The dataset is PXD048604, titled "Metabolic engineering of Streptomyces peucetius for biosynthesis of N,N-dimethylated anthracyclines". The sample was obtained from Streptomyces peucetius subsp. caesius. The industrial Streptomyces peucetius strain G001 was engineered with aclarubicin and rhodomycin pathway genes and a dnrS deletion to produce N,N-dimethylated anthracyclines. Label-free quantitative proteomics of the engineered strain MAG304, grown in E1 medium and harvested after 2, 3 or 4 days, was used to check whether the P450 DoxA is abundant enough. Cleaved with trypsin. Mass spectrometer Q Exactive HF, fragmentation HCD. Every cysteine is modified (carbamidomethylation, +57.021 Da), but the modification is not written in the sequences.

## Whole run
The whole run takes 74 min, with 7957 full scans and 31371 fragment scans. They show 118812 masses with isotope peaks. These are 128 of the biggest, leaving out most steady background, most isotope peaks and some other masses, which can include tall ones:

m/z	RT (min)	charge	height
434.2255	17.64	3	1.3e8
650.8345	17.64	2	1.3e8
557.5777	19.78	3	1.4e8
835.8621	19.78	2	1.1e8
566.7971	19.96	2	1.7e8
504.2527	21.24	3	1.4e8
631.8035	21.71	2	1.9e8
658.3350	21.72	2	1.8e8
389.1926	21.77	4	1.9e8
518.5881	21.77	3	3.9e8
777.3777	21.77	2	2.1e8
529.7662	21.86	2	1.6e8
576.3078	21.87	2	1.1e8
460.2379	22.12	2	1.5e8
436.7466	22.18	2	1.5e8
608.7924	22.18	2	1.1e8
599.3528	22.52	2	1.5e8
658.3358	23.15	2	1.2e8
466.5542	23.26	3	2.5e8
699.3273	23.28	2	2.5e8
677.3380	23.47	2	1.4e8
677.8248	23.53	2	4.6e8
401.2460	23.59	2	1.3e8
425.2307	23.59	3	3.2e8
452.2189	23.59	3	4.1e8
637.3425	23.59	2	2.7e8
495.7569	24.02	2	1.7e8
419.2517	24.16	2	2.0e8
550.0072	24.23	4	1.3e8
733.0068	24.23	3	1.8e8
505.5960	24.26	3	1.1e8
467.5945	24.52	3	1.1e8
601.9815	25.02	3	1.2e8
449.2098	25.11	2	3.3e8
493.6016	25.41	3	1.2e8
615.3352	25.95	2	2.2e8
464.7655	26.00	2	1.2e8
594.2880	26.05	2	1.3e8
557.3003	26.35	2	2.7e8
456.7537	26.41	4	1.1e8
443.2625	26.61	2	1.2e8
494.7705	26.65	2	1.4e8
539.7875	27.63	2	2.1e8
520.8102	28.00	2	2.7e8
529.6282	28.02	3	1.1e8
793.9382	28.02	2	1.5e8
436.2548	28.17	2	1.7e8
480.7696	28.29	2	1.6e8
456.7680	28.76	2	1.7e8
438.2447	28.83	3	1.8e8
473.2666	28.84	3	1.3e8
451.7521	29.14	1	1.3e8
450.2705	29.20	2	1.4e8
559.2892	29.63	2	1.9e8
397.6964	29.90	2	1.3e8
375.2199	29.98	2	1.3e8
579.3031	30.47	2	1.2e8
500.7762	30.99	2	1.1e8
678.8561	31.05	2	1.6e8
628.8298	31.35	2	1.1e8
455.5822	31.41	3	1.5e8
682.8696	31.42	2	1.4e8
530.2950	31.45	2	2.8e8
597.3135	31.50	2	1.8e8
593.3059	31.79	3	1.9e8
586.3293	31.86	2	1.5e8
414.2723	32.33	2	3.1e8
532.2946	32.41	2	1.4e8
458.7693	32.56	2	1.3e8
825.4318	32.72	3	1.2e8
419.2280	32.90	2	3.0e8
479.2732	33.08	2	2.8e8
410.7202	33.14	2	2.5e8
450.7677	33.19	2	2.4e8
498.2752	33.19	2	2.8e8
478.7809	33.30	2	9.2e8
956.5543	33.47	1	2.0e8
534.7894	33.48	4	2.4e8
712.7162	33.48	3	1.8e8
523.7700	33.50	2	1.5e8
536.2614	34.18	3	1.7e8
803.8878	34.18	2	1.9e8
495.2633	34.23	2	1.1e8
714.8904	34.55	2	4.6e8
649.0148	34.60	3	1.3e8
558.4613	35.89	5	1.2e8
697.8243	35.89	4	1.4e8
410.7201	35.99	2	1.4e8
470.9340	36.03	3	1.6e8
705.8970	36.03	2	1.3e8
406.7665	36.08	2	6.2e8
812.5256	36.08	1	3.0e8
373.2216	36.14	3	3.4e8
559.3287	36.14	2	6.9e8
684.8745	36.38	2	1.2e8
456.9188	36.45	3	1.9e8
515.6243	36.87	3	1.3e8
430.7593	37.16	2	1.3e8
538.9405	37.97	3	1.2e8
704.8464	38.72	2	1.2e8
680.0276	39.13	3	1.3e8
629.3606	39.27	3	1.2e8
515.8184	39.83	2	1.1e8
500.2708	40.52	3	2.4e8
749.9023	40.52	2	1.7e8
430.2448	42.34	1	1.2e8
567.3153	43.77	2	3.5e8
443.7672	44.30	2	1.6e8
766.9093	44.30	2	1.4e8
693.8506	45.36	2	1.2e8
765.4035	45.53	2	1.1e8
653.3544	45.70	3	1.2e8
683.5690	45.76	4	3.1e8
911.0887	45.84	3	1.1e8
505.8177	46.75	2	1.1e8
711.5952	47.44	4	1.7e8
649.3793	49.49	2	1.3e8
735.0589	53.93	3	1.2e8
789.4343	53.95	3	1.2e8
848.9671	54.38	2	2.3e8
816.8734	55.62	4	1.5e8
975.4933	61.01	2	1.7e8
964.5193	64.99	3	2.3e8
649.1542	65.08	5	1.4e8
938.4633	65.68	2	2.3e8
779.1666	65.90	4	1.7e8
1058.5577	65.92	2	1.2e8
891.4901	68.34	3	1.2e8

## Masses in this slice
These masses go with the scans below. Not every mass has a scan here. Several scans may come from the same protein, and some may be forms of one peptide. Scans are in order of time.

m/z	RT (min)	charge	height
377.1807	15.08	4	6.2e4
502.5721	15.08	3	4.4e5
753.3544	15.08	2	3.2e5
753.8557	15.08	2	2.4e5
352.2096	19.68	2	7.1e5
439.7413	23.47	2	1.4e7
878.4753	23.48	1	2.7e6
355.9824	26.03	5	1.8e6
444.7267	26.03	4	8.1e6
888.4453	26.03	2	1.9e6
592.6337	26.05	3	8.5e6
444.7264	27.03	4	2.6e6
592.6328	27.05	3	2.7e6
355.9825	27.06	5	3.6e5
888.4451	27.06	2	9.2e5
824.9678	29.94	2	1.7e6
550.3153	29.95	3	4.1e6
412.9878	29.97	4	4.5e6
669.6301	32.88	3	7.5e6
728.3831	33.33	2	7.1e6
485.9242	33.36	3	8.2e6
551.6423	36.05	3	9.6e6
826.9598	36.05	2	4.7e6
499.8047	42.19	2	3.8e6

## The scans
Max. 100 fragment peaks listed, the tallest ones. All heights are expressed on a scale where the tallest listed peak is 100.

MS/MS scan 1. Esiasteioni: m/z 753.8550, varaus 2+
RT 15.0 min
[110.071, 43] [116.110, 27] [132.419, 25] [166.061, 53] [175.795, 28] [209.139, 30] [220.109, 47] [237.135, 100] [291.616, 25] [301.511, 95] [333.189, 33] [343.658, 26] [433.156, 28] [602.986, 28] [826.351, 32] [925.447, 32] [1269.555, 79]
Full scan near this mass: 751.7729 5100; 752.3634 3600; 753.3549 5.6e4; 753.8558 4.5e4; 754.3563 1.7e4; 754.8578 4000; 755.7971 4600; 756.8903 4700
What each peak is: y3 +ASR (333.189), y8 (925.447), y11 +SQE (1269.555), b2 +VH (237.135), a2 (209.139), imm. H (110.071)
Candidate: VHSQEGKEYDASR with an M+1 precursor, 0.80
Source protein: SDR family oxidoreductase (OGH68_25935, A0ABY6IEG0), if the peptide is right

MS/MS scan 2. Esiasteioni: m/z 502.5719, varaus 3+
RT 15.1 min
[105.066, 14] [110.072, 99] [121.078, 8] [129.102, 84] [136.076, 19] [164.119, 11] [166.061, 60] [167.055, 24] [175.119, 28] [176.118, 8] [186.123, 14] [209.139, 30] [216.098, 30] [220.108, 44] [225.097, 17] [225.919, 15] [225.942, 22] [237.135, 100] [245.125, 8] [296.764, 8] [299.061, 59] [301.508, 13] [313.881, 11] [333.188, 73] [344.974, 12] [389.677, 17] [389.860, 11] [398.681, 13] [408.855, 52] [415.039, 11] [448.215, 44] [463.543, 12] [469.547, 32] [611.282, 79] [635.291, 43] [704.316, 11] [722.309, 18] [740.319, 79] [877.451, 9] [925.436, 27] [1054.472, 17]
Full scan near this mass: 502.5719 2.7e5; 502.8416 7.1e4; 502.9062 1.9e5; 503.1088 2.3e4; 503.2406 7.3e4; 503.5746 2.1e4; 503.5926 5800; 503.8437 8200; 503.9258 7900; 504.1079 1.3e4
What each peak is: y1 +R (175.119), y3 +AS (333.188), y4 +D (448.215), y5 +Y (611.282), y6 +E (740.319), y8 +GK (925.436), y9 +E (1054.472), y11^2 +SQ (635.291), y12^3 +H (469.547), b2 +VH (237.135), y2-NH3 (245.125), y4-NH3^2 (216.098), y6-H2O (722.309), a2 (209.139), internal GK (186.123), internal HS (225.097), imm. H (110.072), imm. Y (136.076)
Candidate: VHSQEGKEYDASR, 0.99
Source protein: SDR family oxidoreductase (OGH68_25935, A0ABY6IEG0)

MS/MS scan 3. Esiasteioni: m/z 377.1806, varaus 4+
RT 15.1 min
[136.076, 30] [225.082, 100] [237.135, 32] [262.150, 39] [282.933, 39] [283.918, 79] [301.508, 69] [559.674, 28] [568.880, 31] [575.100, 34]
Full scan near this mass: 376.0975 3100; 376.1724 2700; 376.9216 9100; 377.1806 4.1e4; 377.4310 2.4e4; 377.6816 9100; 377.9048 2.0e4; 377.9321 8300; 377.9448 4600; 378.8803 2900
What each peak is: y2 +SR (262.150), b2 +VH (237.135), imm. Y (136.076)
Candidate: VHSQEGKEYDASR, 0.60
Source protein: SDR family oxidoreductase (OGH68_25935, A0ABY6IEG0), if the peptide is right

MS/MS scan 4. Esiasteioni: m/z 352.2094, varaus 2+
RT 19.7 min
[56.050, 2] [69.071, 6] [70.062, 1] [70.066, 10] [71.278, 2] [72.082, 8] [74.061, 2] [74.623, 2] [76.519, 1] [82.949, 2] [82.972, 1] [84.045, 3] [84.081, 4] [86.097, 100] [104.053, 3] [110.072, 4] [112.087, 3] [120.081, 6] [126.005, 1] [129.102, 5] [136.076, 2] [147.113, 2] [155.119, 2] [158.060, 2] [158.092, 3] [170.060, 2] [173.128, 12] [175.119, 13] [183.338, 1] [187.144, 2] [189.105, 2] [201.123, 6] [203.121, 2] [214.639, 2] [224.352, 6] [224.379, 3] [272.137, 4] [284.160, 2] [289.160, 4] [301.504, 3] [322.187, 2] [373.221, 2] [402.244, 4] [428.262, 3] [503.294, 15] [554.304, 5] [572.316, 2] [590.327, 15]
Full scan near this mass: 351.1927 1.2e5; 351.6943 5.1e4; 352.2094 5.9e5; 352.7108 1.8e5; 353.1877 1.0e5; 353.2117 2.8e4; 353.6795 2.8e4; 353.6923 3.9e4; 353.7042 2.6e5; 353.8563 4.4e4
What each peak is: y1 +R (175.119), y4 +VAG (402.244), y5 +T (503.294), y6 +S (590.327), b2 +LS (201.123), y1-NH3 (158.092), y6-H2O (572.316), b3-H2O (284.160), a2 (173.128), imm. V (72.082), imm. T (74.061), imm. L/I (86.097), imm. R-NH3 (112.087)
Candidate: LSTVAGR, 0.70

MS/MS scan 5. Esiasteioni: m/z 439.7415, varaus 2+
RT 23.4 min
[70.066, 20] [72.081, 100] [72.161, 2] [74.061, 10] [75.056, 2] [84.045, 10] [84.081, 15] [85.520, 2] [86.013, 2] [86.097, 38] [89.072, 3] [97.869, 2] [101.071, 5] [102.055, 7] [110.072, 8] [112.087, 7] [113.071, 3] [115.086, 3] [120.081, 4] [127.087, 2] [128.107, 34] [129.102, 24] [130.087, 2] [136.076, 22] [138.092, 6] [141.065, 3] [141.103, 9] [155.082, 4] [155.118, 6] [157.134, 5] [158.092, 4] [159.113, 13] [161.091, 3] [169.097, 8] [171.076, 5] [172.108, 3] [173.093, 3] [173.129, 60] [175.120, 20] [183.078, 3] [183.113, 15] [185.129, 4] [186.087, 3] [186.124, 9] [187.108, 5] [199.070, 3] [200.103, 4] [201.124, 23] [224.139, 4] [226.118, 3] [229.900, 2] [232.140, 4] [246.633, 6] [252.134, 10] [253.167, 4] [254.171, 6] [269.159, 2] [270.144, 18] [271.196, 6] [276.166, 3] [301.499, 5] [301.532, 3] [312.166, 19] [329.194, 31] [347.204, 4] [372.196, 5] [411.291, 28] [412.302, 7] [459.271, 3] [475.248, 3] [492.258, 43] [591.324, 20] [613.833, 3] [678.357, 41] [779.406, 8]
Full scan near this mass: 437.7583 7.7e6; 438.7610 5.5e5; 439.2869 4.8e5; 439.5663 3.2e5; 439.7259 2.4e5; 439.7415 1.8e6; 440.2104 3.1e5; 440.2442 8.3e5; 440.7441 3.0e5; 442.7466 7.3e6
What each peak is: y1 +R (175.120), y2 +G (232.140), y3 +P (329.194), y4 +Y (492.258), y4^2 (246.633), y5 +V (591.324), y6 +S (678.357), y7 +T (779.406), b2 +VT (201.124), y1-NH3 (158.092), y3-NH3 (312.166), b2-H2O (183.113), b3-H2O (270.144), a2 (173.129), internal PG-CO (127.087), internal PG (155.082), internal SV-CO (159.113), internal SV-H2O (169.097), internal SV (187.108), imm. P (70.066), imm. V (72.081), imm. T (74.061), imm. R-NH3 (112.087), imm. Y (136.076)
Candidate: VTSVYPGR, 0.99
Source protein: SDR family oxidoreductase (OGH68_25935, A0ABY6IEG0)

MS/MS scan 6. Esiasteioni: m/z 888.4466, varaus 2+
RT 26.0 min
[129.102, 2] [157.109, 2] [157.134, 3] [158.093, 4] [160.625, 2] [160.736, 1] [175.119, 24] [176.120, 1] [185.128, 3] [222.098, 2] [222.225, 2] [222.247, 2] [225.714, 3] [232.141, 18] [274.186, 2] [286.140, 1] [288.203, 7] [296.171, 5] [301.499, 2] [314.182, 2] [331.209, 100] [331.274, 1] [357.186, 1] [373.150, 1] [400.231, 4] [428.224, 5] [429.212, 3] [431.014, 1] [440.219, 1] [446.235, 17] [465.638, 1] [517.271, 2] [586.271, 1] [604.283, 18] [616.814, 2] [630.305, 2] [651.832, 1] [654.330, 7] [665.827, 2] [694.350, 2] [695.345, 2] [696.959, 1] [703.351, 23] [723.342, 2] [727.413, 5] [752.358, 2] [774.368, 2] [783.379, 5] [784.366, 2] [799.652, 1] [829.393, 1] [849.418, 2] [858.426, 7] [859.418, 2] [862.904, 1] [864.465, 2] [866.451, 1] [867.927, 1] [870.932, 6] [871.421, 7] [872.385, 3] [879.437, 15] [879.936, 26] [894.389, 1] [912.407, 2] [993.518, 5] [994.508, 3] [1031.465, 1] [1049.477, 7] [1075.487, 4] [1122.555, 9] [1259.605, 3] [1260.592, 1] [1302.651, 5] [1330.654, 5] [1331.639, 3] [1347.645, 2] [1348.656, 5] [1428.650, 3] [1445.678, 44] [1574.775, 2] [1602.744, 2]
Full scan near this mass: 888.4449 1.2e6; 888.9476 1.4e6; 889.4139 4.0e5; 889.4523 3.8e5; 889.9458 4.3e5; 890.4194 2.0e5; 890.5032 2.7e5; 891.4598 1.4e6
What each peak is: y1 +R (175.119), y2 +V (274.186), y3 +G (331.209), y4 +N[Deamidated] (446.235), y5 +A (517.271), y6 +H (654.330), y7 +E (783.379), y8 +E (912.407), y9 +H (1049.477), y12^2 +SLR (703.351), b2 +AL (185.128), b7 (727.413), b8 +H (864.465), b9 +E (993.518), b10 +E (1122.555), b11 +H (1259.605), b11^2 (630.305), b12 +A (1330.654), b12^2 (665.827), b13 +N[Deamidated] (1445.678), b13^2 (723.342), y1-H2O (157.109), y1-NH3 (158.093), y3-NH3 (314.182), y4-H2O (428.224), y4-NH3 (429.212), y9-H2O (1031.465), y12-H2O^2 (694.350), y13-NH3^2 (752.358), b5-H2O (440.219), b13-NH3 (1428.650), a2 (157.134), a12 (1302.651), p-H2O^2 (879.437), p-NH3^2 (879.936), y1 iso1 (176.120)
Candidate: ALADSLRHEEHAN[Deamidated]GVR, 0.99
Source protein: SDR family oxidoreductase (OGH68_25935, A0ABY6IEG0)

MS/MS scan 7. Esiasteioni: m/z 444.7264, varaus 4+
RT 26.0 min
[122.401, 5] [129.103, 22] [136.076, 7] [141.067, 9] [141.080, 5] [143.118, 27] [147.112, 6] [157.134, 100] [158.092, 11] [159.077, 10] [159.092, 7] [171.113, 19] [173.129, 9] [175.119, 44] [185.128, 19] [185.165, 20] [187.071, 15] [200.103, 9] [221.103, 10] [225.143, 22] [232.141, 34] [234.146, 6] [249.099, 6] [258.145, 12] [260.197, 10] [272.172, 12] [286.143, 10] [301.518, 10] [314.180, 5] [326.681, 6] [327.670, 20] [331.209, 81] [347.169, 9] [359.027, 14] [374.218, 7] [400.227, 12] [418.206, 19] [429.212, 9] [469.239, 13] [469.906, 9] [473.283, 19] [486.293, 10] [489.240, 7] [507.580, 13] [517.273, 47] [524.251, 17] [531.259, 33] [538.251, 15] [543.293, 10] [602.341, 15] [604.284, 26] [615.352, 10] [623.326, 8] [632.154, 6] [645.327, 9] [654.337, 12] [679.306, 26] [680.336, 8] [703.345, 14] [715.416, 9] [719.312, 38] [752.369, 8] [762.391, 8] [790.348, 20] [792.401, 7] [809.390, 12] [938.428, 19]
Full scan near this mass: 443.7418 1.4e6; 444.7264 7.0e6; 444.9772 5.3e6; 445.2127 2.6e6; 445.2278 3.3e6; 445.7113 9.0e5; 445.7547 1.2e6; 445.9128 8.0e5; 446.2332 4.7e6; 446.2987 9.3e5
Same neutral mass as scan 6, in a different charge state and at about the same time. The peaks in common include scan 6's b2, y1, y3, y5, y6 and y12^2.
What each peak is: y1 +R (175.119), y3 +GV (331.209), y5 +AN[Deamidated] (517.273), y6 +H (654.337), y6^2 (327.670), y12^2 (703.345), y12^3 (469.239), y13^3 +D (507.580), y14^3 +A (531.259), b2 +AL (185.128), y1-NH3 (158.092), y3-NH3 (314.180), y4-NH3 (429.212), a2 (157.134)
Candidate: ALADSLRHEEHAN[Deamidated]GVR, 0.90
Source protein: SDR family oxidoreductase (OGH68_25935, A0ABY6IEG0)

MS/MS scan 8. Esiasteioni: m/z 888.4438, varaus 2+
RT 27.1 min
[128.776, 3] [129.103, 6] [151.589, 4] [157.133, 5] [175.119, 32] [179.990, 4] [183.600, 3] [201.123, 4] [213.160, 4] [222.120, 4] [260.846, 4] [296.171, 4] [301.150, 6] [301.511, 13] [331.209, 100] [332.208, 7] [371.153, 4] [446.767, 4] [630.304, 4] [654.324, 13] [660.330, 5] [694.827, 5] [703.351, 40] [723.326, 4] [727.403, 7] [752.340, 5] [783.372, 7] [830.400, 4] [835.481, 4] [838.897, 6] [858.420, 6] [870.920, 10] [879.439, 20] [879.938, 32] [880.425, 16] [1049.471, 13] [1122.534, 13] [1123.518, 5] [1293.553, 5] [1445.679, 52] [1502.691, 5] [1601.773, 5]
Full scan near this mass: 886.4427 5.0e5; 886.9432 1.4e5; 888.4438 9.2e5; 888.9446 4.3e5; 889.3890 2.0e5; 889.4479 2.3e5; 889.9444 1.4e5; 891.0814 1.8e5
Same neutral mass as scan 7, at another charge. Recurring here: that scan's y1, y3, y6 and y12^2.
What each peak is: y1 +R (175.119), y3 +GV (331.209), y6 +HAN[Deamidated] (654.324), y7 +E (783.372), y9 +HE (1049.471), y12^2 +SLR (703.351), b7 (727.403), b10 +HEE (1122.534), b11^2 +H (630.304), b13 +AN[Deamidated] (1445.679), b14 +G (1502.691), b15 +V (1601.773), y12-NH3^2 (694.827), y13-NH3^2 (752.340), a2 (157.133), p-H2O^2 (879.439), p-NH3^2 (879.938), internal SL (201.123)
Candidate: ALADSLRHEEHAN[Deamidated]GVR, 0.99
Source protein: SDR family oxidoreductase (OGH68_25935, A0ABY6IEG0)

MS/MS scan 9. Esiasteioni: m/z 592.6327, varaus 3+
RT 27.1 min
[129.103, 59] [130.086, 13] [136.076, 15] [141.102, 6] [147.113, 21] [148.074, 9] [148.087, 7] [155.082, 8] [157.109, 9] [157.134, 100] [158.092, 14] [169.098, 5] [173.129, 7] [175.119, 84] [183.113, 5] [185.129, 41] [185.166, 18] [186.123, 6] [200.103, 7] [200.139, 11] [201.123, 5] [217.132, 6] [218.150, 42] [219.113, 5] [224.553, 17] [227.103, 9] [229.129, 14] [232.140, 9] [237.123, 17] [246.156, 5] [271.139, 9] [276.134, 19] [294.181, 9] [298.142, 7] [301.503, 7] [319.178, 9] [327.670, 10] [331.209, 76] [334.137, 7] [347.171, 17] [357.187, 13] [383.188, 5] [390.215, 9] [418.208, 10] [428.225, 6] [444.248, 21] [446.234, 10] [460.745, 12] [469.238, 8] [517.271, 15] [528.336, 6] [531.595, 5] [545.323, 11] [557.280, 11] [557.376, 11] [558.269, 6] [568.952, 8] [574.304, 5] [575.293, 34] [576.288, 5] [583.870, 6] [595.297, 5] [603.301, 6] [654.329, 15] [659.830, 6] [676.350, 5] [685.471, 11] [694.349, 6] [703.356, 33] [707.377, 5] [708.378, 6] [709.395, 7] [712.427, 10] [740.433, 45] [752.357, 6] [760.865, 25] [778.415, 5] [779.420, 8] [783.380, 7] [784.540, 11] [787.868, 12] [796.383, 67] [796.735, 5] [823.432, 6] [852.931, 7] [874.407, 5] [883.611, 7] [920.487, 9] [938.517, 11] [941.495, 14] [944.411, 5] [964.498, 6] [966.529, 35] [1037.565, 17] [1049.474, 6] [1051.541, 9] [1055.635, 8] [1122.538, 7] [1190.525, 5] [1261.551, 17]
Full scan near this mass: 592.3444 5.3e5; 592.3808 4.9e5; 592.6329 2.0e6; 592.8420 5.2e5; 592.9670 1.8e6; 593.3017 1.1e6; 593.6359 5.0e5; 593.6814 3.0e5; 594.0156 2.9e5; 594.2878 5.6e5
The same neutral mass as scan 7, at another charge. The peaks in common include that scan's b2, y1, y3, y5, y6, y6^2 and y12^2.
What each peak is: y1 +R (175.119), y3 +GV (331.209), y4 +N[Deamidated] (446.234), y5 +A (517.271), y6 +H (654.329), y6^2 (327.670), y7 +E (783.380), y9 +HE (1049.474), y10^2 +R (603.301), y11^2 +L (659.830), y12^2 +S (703.356), y13^2 +D (760.865), y14^2 +A (796.383), y15^2 +L (852.931), y15^3 (568.952), b2 +AL (185.129), b10 (1122.538), y1-H2O (157.109), y1-NH3 (158.092), y4-H2O (428.225), y7-H2O^2 (383.188), y12-H2O^2 (694.349), y13-NH3^2 (752.357), y14-NH3^2 (787.868), b7-H2O (709.395), a2 (157.134)
Candidate: ALADSLRHEEHAN[Deamidated]GVR, 0.99
Source protein: SDR family oxidoreductase (OGH68_25935, A0ABY6IEG0)

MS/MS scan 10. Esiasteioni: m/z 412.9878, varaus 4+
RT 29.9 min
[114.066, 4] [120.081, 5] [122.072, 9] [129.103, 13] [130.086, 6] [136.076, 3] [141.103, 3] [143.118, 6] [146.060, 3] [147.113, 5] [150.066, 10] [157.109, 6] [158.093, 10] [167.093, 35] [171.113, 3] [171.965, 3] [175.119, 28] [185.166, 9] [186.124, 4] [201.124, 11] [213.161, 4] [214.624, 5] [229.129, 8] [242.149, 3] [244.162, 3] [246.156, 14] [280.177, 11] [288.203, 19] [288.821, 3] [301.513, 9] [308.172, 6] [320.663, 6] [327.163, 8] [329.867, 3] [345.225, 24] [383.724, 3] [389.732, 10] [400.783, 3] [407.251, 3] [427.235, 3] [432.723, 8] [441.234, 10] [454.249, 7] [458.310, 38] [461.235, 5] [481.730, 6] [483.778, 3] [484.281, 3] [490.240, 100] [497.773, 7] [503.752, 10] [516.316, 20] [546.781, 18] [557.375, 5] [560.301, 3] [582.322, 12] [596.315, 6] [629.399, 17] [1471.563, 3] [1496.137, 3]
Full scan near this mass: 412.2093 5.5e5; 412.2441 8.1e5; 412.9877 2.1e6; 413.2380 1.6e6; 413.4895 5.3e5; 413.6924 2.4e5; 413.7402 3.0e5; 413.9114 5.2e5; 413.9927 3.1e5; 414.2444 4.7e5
What each peak is: y1 +R (175.119), y2 +A (246.156), y3 +V (345.225), y4 +L (458.310), y5 +V (557.375), b3 +RLH (407.251), b7^2 (432.723), b7^3 (288.821), b8^2 +D (490.240), b8^3 (327.163), b9^2 +L (546.781), b10^2 +V (596.315), y1-H2O (157.109), y1-NH3 (158.093), y2-NH3 (229.129), b8-NH3^2 (481.730), internal VA-CO (143.118), internal VA (171.113), internal LV-CO (185.166), internal LV (213.161)
Candidate: RLHERGDDLVLVAR, 0.99
Source protein: SDR family oxidoreductase (OGH68_25935, A0ABY6IEG0)

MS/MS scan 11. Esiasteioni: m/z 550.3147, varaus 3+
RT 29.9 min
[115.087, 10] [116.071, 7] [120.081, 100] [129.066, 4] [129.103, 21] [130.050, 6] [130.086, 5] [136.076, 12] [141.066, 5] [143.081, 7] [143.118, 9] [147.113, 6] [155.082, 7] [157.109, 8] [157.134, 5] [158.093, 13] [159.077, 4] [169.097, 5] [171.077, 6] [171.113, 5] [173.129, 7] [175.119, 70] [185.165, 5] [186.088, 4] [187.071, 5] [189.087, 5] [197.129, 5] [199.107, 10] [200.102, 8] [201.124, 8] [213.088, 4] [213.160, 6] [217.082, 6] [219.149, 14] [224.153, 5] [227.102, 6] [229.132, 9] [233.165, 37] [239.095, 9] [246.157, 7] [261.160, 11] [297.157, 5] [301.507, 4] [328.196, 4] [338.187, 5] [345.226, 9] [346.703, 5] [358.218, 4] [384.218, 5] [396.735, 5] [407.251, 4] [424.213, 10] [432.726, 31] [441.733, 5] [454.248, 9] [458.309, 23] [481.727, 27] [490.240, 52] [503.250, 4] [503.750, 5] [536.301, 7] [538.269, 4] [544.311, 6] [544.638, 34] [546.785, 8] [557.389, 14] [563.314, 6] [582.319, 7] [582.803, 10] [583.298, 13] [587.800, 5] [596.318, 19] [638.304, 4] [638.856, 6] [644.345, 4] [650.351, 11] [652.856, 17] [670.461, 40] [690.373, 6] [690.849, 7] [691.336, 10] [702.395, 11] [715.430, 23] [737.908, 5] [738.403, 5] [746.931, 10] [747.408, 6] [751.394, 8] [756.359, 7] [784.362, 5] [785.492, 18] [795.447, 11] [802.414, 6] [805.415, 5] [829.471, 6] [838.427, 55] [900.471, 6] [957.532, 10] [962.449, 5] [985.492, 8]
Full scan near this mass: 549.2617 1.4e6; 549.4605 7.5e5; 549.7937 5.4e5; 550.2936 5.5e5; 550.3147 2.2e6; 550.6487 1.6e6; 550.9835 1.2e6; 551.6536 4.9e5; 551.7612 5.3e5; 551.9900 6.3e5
Same neutral mass as scan 10, in a different charge state and at about the same time. Recurring here: that scan's b7^2, b8^2, b9^2, b10^2, y1, y2, y3 and y4.
What each peak is: y1 +R (175.119), y2 +A (246.157), y3 +V (345.226), y4 +L (458.309), y6 +LV (670.461), y7 +D (785.492), y9 +GD (957.532), y12^2 +HER (690.373), b3 +RLH (407.251), b4 +E (536.301), b5^2 +R (346.703), b7^2 +GD (432.726), b8^2 +D (490.240), b9^2 +L (546.785), b10^2 +V (596.318), b11^2 +L (652.856), b12^2 +V (702.395), b13^2 +A (737.908), y1-H2O (157.109), y1-NH3 (158.093), y2-NH3 (229.132), y3-NH3 (328.196), y13-NH3^2 (738.403), b5-NH3^2 (338.187), b7-NH3^2 (424.213), b8-NH3 (962.449), b8-NH3^2 (481.727), b9-NH3^2 (538.269), b10-NH3^2 (587.800), b11-NH3^2 (644.345), p-H2O^3 (544.311), p-NH3^3 (544.638), internal VA-CO (143.118), internal VA (171.113), internal LV-CO (185.165), internal LV (213.160)
Candidate: RLHERGDDLVLVAR, 0.99
Source protein: SDR family oxidoreductase (OGH68_25935, A0ABY6IEG0)

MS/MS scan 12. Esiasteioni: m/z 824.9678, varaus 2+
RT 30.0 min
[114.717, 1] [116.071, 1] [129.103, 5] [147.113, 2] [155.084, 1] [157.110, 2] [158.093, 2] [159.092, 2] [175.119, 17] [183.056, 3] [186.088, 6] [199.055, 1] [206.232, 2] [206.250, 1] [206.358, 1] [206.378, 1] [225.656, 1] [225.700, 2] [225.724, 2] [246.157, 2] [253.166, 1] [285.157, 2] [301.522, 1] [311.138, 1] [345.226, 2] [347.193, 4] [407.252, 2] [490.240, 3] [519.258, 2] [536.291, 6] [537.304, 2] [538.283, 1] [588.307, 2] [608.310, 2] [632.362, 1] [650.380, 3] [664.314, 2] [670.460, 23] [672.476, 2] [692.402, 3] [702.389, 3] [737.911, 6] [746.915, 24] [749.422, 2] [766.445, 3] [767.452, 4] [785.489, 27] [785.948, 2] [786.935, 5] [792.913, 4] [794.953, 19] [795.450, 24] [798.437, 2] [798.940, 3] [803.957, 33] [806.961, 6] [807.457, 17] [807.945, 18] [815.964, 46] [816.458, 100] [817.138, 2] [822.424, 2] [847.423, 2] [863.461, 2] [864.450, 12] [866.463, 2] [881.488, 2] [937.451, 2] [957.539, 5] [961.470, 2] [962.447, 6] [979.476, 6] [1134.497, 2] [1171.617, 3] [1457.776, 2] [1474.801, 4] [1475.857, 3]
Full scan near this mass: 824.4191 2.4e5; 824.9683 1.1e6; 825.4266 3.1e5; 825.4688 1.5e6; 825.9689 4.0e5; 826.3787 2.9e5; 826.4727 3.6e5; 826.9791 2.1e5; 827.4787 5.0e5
Same neutral mass as scan 10, in a different charge state and at about the same time. The peaks in common include scan 10's b3, b8^2, y1, y2 and y3.
What each peak is: y1 +R (175.119), y2 +A (246.157), y3 +V (345.226), y6 +LVL (670.460), y7 +D (785.489), y9 +GD (957.539), y13^2 (746.915), b3 +RLH (407.252), b4 +E (536.291), b5 +R (692.402), b6 +G (749.422), b7 +D (864.450), b8 +D (979.476), b8^2 (490.240), b12^2 (702.389), b13 +A (1474.801), b13^2 (737.911), y1-H2O (157.110), y1-NH3 (158.093), b2-NH3 (253.166), b7-NH3 (847.423), b8-H2O (961.470), b8-NH3 (962.447), b13-NH3 (1457.776), p-H2O^2 (815.964), p-NH3^2 (816.458)
Candidate: RLHERGDDLVLVAR, 0.99
Source protein: SDR family oxidoreductase (OGH68_25935, A0ABY6IEG0)

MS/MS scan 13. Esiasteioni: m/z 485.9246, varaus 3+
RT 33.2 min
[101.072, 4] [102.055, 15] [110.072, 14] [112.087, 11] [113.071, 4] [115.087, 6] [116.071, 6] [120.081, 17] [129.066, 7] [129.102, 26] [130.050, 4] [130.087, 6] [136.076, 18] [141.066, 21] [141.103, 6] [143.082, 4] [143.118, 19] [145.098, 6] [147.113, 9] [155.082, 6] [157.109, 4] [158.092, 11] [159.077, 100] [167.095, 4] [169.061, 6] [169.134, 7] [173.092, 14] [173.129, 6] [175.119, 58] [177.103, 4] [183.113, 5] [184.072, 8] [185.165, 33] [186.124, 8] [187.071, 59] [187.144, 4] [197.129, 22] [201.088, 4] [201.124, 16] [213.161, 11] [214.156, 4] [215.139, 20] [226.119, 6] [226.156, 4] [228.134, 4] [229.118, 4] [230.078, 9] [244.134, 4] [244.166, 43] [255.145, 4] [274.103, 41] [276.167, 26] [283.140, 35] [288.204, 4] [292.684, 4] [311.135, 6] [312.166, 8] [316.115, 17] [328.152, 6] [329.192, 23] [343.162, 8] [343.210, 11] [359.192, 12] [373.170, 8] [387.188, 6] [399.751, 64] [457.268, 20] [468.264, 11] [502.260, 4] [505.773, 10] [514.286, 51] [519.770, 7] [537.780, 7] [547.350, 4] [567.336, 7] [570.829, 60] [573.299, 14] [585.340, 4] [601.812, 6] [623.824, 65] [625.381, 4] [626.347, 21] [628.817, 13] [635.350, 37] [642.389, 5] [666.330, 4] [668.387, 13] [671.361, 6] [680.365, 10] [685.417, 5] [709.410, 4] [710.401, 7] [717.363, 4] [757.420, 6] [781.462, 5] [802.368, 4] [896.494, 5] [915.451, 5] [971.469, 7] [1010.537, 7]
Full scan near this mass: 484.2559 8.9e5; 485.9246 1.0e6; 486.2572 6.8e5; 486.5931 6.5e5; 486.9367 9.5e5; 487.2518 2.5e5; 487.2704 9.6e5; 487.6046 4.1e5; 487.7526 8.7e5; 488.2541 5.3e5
What each peak is: y1 +R (175.119), y3 +PG (329.192), y5^2 +VR (292.684), y6 +T (685.417), y6^2 (343.210), y7^2 +L (399.751), y8^2 +D (457.268), y9^2 +N (514.286), y10^2 +I (570.829), y11^2 +E (635.350), b2 +DA (187.071), b3 +E (316.115), b9 (971.469), y1-H2O (157.109), y1-NH3 (158.092), y3-NH3 (312.166), y4-NH3 (468.264), y5-NH3 (567.336), y6-NH3 (668.387), y7-NH3 (781.462), y8-NH3 (896.494), y9-NH3 (1010.537), y9-NH3^2 (505.773), y11-H2O^2 (626.347), b2-H2O (169.061), a2 (159.077), internal PG (155.082), internal AE-CO (173.092), internal TV-CO (173.129), internal TV-H2O (183.113), internal LT-CO (187.144), internal LT-H2O (197.129), internal AE (201.088), internal TV (201.124), internal LT (215.139), internal IN (228.134), internal DL (229.118), internal ND (230.078), internal IND (343.162), imm. E (102.055), imm. R-NH3 (112.087)
Candidate: DAEINDLTVRPGR, 0.99
Source protein: SDR family oxidoreductase (OGH68_25935, A0ABY6IEG0)

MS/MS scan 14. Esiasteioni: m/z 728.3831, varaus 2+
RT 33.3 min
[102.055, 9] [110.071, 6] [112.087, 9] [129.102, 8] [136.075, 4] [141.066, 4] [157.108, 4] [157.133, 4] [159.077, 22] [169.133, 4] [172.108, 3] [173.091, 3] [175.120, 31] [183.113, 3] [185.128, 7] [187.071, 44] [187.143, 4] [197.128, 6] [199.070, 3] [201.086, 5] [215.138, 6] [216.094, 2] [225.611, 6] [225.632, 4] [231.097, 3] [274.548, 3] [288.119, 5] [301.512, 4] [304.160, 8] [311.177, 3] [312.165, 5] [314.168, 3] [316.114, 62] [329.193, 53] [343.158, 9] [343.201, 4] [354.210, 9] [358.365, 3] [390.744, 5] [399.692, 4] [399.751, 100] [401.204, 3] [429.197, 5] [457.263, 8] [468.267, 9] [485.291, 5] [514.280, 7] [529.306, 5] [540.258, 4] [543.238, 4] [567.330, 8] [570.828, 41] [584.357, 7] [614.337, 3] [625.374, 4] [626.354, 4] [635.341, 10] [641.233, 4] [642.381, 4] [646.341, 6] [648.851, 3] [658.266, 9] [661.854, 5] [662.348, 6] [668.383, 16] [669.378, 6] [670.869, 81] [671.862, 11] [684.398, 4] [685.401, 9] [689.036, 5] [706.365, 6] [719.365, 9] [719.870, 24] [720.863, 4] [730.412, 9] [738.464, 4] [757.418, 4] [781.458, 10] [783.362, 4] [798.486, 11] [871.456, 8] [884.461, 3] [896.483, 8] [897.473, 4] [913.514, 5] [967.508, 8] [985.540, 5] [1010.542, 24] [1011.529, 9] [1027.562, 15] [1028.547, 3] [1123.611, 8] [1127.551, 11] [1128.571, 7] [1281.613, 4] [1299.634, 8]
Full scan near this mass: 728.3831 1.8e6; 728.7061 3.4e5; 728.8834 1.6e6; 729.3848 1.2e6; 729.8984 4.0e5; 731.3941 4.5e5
Same neutral mass as scan 13, in a different charge state and at about the same time. Shared peaks include scan 13's y1, y3, y6, y7^2, y8^2, y9^2, y10^2 and y11^2.
What each peak is: y1 +R (175.120), y3 +PG (329.193), y4 +R (485.291), y5 +V (584.357), y6 +T (685.401), y7 +L (798.486), y7^2 (399.751), y8 +D (913.514), y8^2 (457.263), y9 +N (1027.562), y9^2 (514.280), y10^2 +I (570.828), y11^2 +E (635.341), y12^2 +A (670.869), b2 +DA (187.071), b3 +E (316.114), b4 +I (429.197), b5 +N (543.238), b6 +D (658.266), b10 (1127.551), y1-H2O (157.108), y3-NH3 (312.165), y4-NH3 (468.267), y5-NH3 (567.330), y6-NH3 (668.383), y7-NH3 (781.458), y7-H2O^2 (390.744), y8-NH3 (896.483), y9-NH3 (1010.542), y10-NH3 (1123.611), y11-H2O^2 (626.354), y12-H2O^2 (661.854), y12-NH3^2 (662.348), b6-NH3 (641.233), a2 (159.077), a3 (288.119), a4 (401.204), p-H2O^2 (719.365), p-NH3^2 (719.870), internal AE-CO (173.091), internal LT-CO (187.143), internal LT-H2O (197.128), internal AE (201.086), internal LT (215.138), internal AEI (314.168), internal IND (343.158), imm. E (102.055), imm. R-NH3 (112.087)
Candidate: DAEINDLTVRPGR, 0.99
Source protein: SDR family oxidoreductase (OGH68_25935, A0ABY6IEG0)

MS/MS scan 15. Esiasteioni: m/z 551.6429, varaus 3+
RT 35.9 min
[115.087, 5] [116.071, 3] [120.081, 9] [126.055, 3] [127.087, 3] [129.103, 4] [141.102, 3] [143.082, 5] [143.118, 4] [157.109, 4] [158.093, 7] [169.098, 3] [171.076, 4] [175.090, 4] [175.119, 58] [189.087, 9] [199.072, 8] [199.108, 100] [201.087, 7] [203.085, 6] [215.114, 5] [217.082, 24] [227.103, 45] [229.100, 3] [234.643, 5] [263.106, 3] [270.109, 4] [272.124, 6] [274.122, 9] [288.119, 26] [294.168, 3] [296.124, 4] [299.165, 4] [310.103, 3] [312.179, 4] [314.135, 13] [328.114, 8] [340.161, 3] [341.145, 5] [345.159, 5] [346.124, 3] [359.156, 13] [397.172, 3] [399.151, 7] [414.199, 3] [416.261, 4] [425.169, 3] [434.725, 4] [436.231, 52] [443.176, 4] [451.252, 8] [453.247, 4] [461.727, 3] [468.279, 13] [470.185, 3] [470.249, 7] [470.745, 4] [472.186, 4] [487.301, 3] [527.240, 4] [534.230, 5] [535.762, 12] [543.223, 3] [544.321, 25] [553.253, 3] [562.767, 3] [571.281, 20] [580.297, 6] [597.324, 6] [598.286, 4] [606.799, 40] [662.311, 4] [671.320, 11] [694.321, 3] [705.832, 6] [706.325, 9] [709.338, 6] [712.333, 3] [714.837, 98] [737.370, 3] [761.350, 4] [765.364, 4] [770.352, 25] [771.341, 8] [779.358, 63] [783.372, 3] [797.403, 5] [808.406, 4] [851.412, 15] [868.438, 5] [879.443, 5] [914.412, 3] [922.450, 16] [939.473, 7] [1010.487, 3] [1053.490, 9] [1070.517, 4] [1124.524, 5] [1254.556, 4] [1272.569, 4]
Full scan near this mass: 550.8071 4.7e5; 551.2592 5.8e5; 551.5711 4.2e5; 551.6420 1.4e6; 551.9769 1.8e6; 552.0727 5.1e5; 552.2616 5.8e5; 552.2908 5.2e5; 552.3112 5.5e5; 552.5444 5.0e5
What each peak is: y1 +R (175.119), y4 +AVA (416.261), y5 +A (487.301), y6 +G (544.321), b3 +TTH (340.161), b4 +L (453.247), b10^2 (470.249), y1-H2O (157.109), y1-NH3 (158.093)
Candidate: TTHLITGAGSGIGAAVAR, 0.90
Source protein: SDR family oxidoreductase (OGH68_25935, A0ABY6IEG0)

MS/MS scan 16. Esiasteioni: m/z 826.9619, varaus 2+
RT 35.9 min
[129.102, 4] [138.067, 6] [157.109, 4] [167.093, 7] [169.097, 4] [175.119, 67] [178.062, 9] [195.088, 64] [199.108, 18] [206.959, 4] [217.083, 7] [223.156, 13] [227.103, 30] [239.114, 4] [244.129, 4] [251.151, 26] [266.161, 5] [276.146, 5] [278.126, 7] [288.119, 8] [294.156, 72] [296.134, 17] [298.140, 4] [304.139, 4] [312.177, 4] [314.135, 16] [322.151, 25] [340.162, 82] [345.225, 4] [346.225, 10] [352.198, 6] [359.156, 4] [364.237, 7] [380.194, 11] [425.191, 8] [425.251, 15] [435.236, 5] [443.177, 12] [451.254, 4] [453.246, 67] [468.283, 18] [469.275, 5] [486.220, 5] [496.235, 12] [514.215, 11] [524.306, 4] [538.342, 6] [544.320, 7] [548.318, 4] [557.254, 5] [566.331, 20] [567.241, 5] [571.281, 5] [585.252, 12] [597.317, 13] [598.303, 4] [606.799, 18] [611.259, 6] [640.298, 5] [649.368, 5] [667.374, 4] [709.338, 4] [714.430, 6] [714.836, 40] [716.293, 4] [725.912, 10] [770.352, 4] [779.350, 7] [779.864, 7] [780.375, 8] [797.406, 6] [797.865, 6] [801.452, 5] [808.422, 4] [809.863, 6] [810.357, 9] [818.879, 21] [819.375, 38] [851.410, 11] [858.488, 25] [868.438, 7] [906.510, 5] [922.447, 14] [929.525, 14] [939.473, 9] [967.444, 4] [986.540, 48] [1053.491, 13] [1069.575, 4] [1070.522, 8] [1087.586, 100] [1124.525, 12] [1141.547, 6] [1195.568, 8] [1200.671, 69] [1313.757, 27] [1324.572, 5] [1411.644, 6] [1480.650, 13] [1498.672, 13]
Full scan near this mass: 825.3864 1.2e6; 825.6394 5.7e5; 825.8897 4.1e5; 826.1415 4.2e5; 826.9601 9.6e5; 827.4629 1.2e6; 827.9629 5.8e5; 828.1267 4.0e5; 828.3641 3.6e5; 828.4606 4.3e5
Same neutral mass as scan 15, at another charge and at about the same time. Recurring here: scan 15's b3, b4, y1 and y6.
What each peak is: y1 +R (175.119), y3 +VA (345.225), y6 +GAA (544.320), y8 +GI (714.430), y9 +S (801.452), y10 +G (858.488), y11 +A (929.525), y12 +G (986.540), y13 +T (1087.586), y14 +I (1200.671), y15 +L (1313.757), y16^2 +H (725.912), b3 +TTH (340.162), b4 +L (453.246), b5 +I (566.331), b6 +T (667.374), y1-H2O (157.109), y13-H2O (1069.575), b3-H2O (322.151), b4-H2O (435.236), b5-H2O (548.318), b6-H2O (649.368), a4 (425.251), internal HL-CO (223.156), internal TH (239.114), internal HL (251.151), internal THL (352.198), internal HLI (364.237)
Candidate: TTHLITGAGSGIGAAVAR, 0.99
Source protein: SDR family oxidoreductase (OGH68_25935, A0ABY6IEG0)

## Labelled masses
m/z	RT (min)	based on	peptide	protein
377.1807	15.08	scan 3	VHSQEGKEYDASR (uncertain)	SDR family oxidoreductase (A0ABY6IEG0), if the peptide is right
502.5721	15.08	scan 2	VHSQEGKEYDASR	SDR family oxidoreductase (A0ABY6IEG0)
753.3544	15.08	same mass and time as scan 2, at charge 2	VHSQEGKEYDASR	SDR family oxidoreductase (A0ABY6IEG0)
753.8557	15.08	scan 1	VHSQEGKEYDASR with an M+1 precursor (uncertain)	SDR family oxidoreductase (A0ABY6IEG0), if the peptide is right
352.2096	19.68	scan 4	LSTVAGR (uncertain)	-
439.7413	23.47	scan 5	VTSVYPGR	SDR family oxidoreductase (A0ABY6IEG0)
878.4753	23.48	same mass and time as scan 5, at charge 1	VTSVYPGR	SDR family oxidoreductase (A0ABY6IEG0)
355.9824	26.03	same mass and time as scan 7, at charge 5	ALADSLRHEEHAN[Deamidated]GVR	SDR family oxidoreductase (A0ABY6IEG0)
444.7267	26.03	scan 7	ALADSLRHEEHAN[Deamidated]GVR	SDR family oxidoreductase (A0ABY6IEG0)
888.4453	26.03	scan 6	ALADSLRHEEHAN[Deamidated]GVR	SDR family oxidoreductase (A0ABY6IEG0)
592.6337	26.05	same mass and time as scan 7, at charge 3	ALADSLRHEEHAN[Deamidated]GVR	SDR family oxidoreductase (A0ABY6IEG0)
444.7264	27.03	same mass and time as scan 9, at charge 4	ALADSLRHEEHAN[Deamidated]GVR	SDR family oxidoreductase (A0ABY6IEG0)
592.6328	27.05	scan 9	ALADSLRHEEHAN[Deamidated]GVR	SDR family oxidoreductase (A0ABY6IEG0)
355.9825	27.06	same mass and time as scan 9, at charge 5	ALADSLRHEEHAN[Deamidated]GVR	SDR family oxidoreductase (A0ABY6IEG0)
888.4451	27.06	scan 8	ALADSLRHEEHAN[Deamidated]GVR	SDR family oxidoreductase (A0ABY6IEG0)
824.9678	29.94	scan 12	RLHERGDDLVLVAR	SDR family oxidoreductase (A0ABY6IEG0)
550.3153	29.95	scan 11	RLHERGDDLVLVAR	SDR family oxidoreductase (A0ABY6IEG0)
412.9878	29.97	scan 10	RLHERGDDLVLVAR	SDR family oxidoreductase (A0ABY6IEG0)
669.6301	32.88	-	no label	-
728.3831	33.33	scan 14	DAEINDLTVRPGR	SDR family oxidoreductase (A0ABY6IEG0)
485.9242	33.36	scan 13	DAEINDLTVRPGR	SDR family oxidoreductase (A0ABY6IEG0)
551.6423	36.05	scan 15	TTHLITGAGSGIGAAVAR	SDR family oxidoreductase (A0ABY6IEG0)
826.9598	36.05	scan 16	TTHLITGAGSGIGAAVAR	SDR family oxidoreductase (A0ABY6IEG0)
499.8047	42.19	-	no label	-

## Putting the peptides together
- Scans 2, 5, 6, 7, 8, 9, 10, 11, 12, 13, 14, 15 and 16: 6 peptides of SDR family oxidoreductase (OGH68_25935, A0ABY6IEG0). These scans cover residues 2-33, 153-176, 185-197 and 217-229 of its 229 residues. Scans 1 and 3 may belong here too.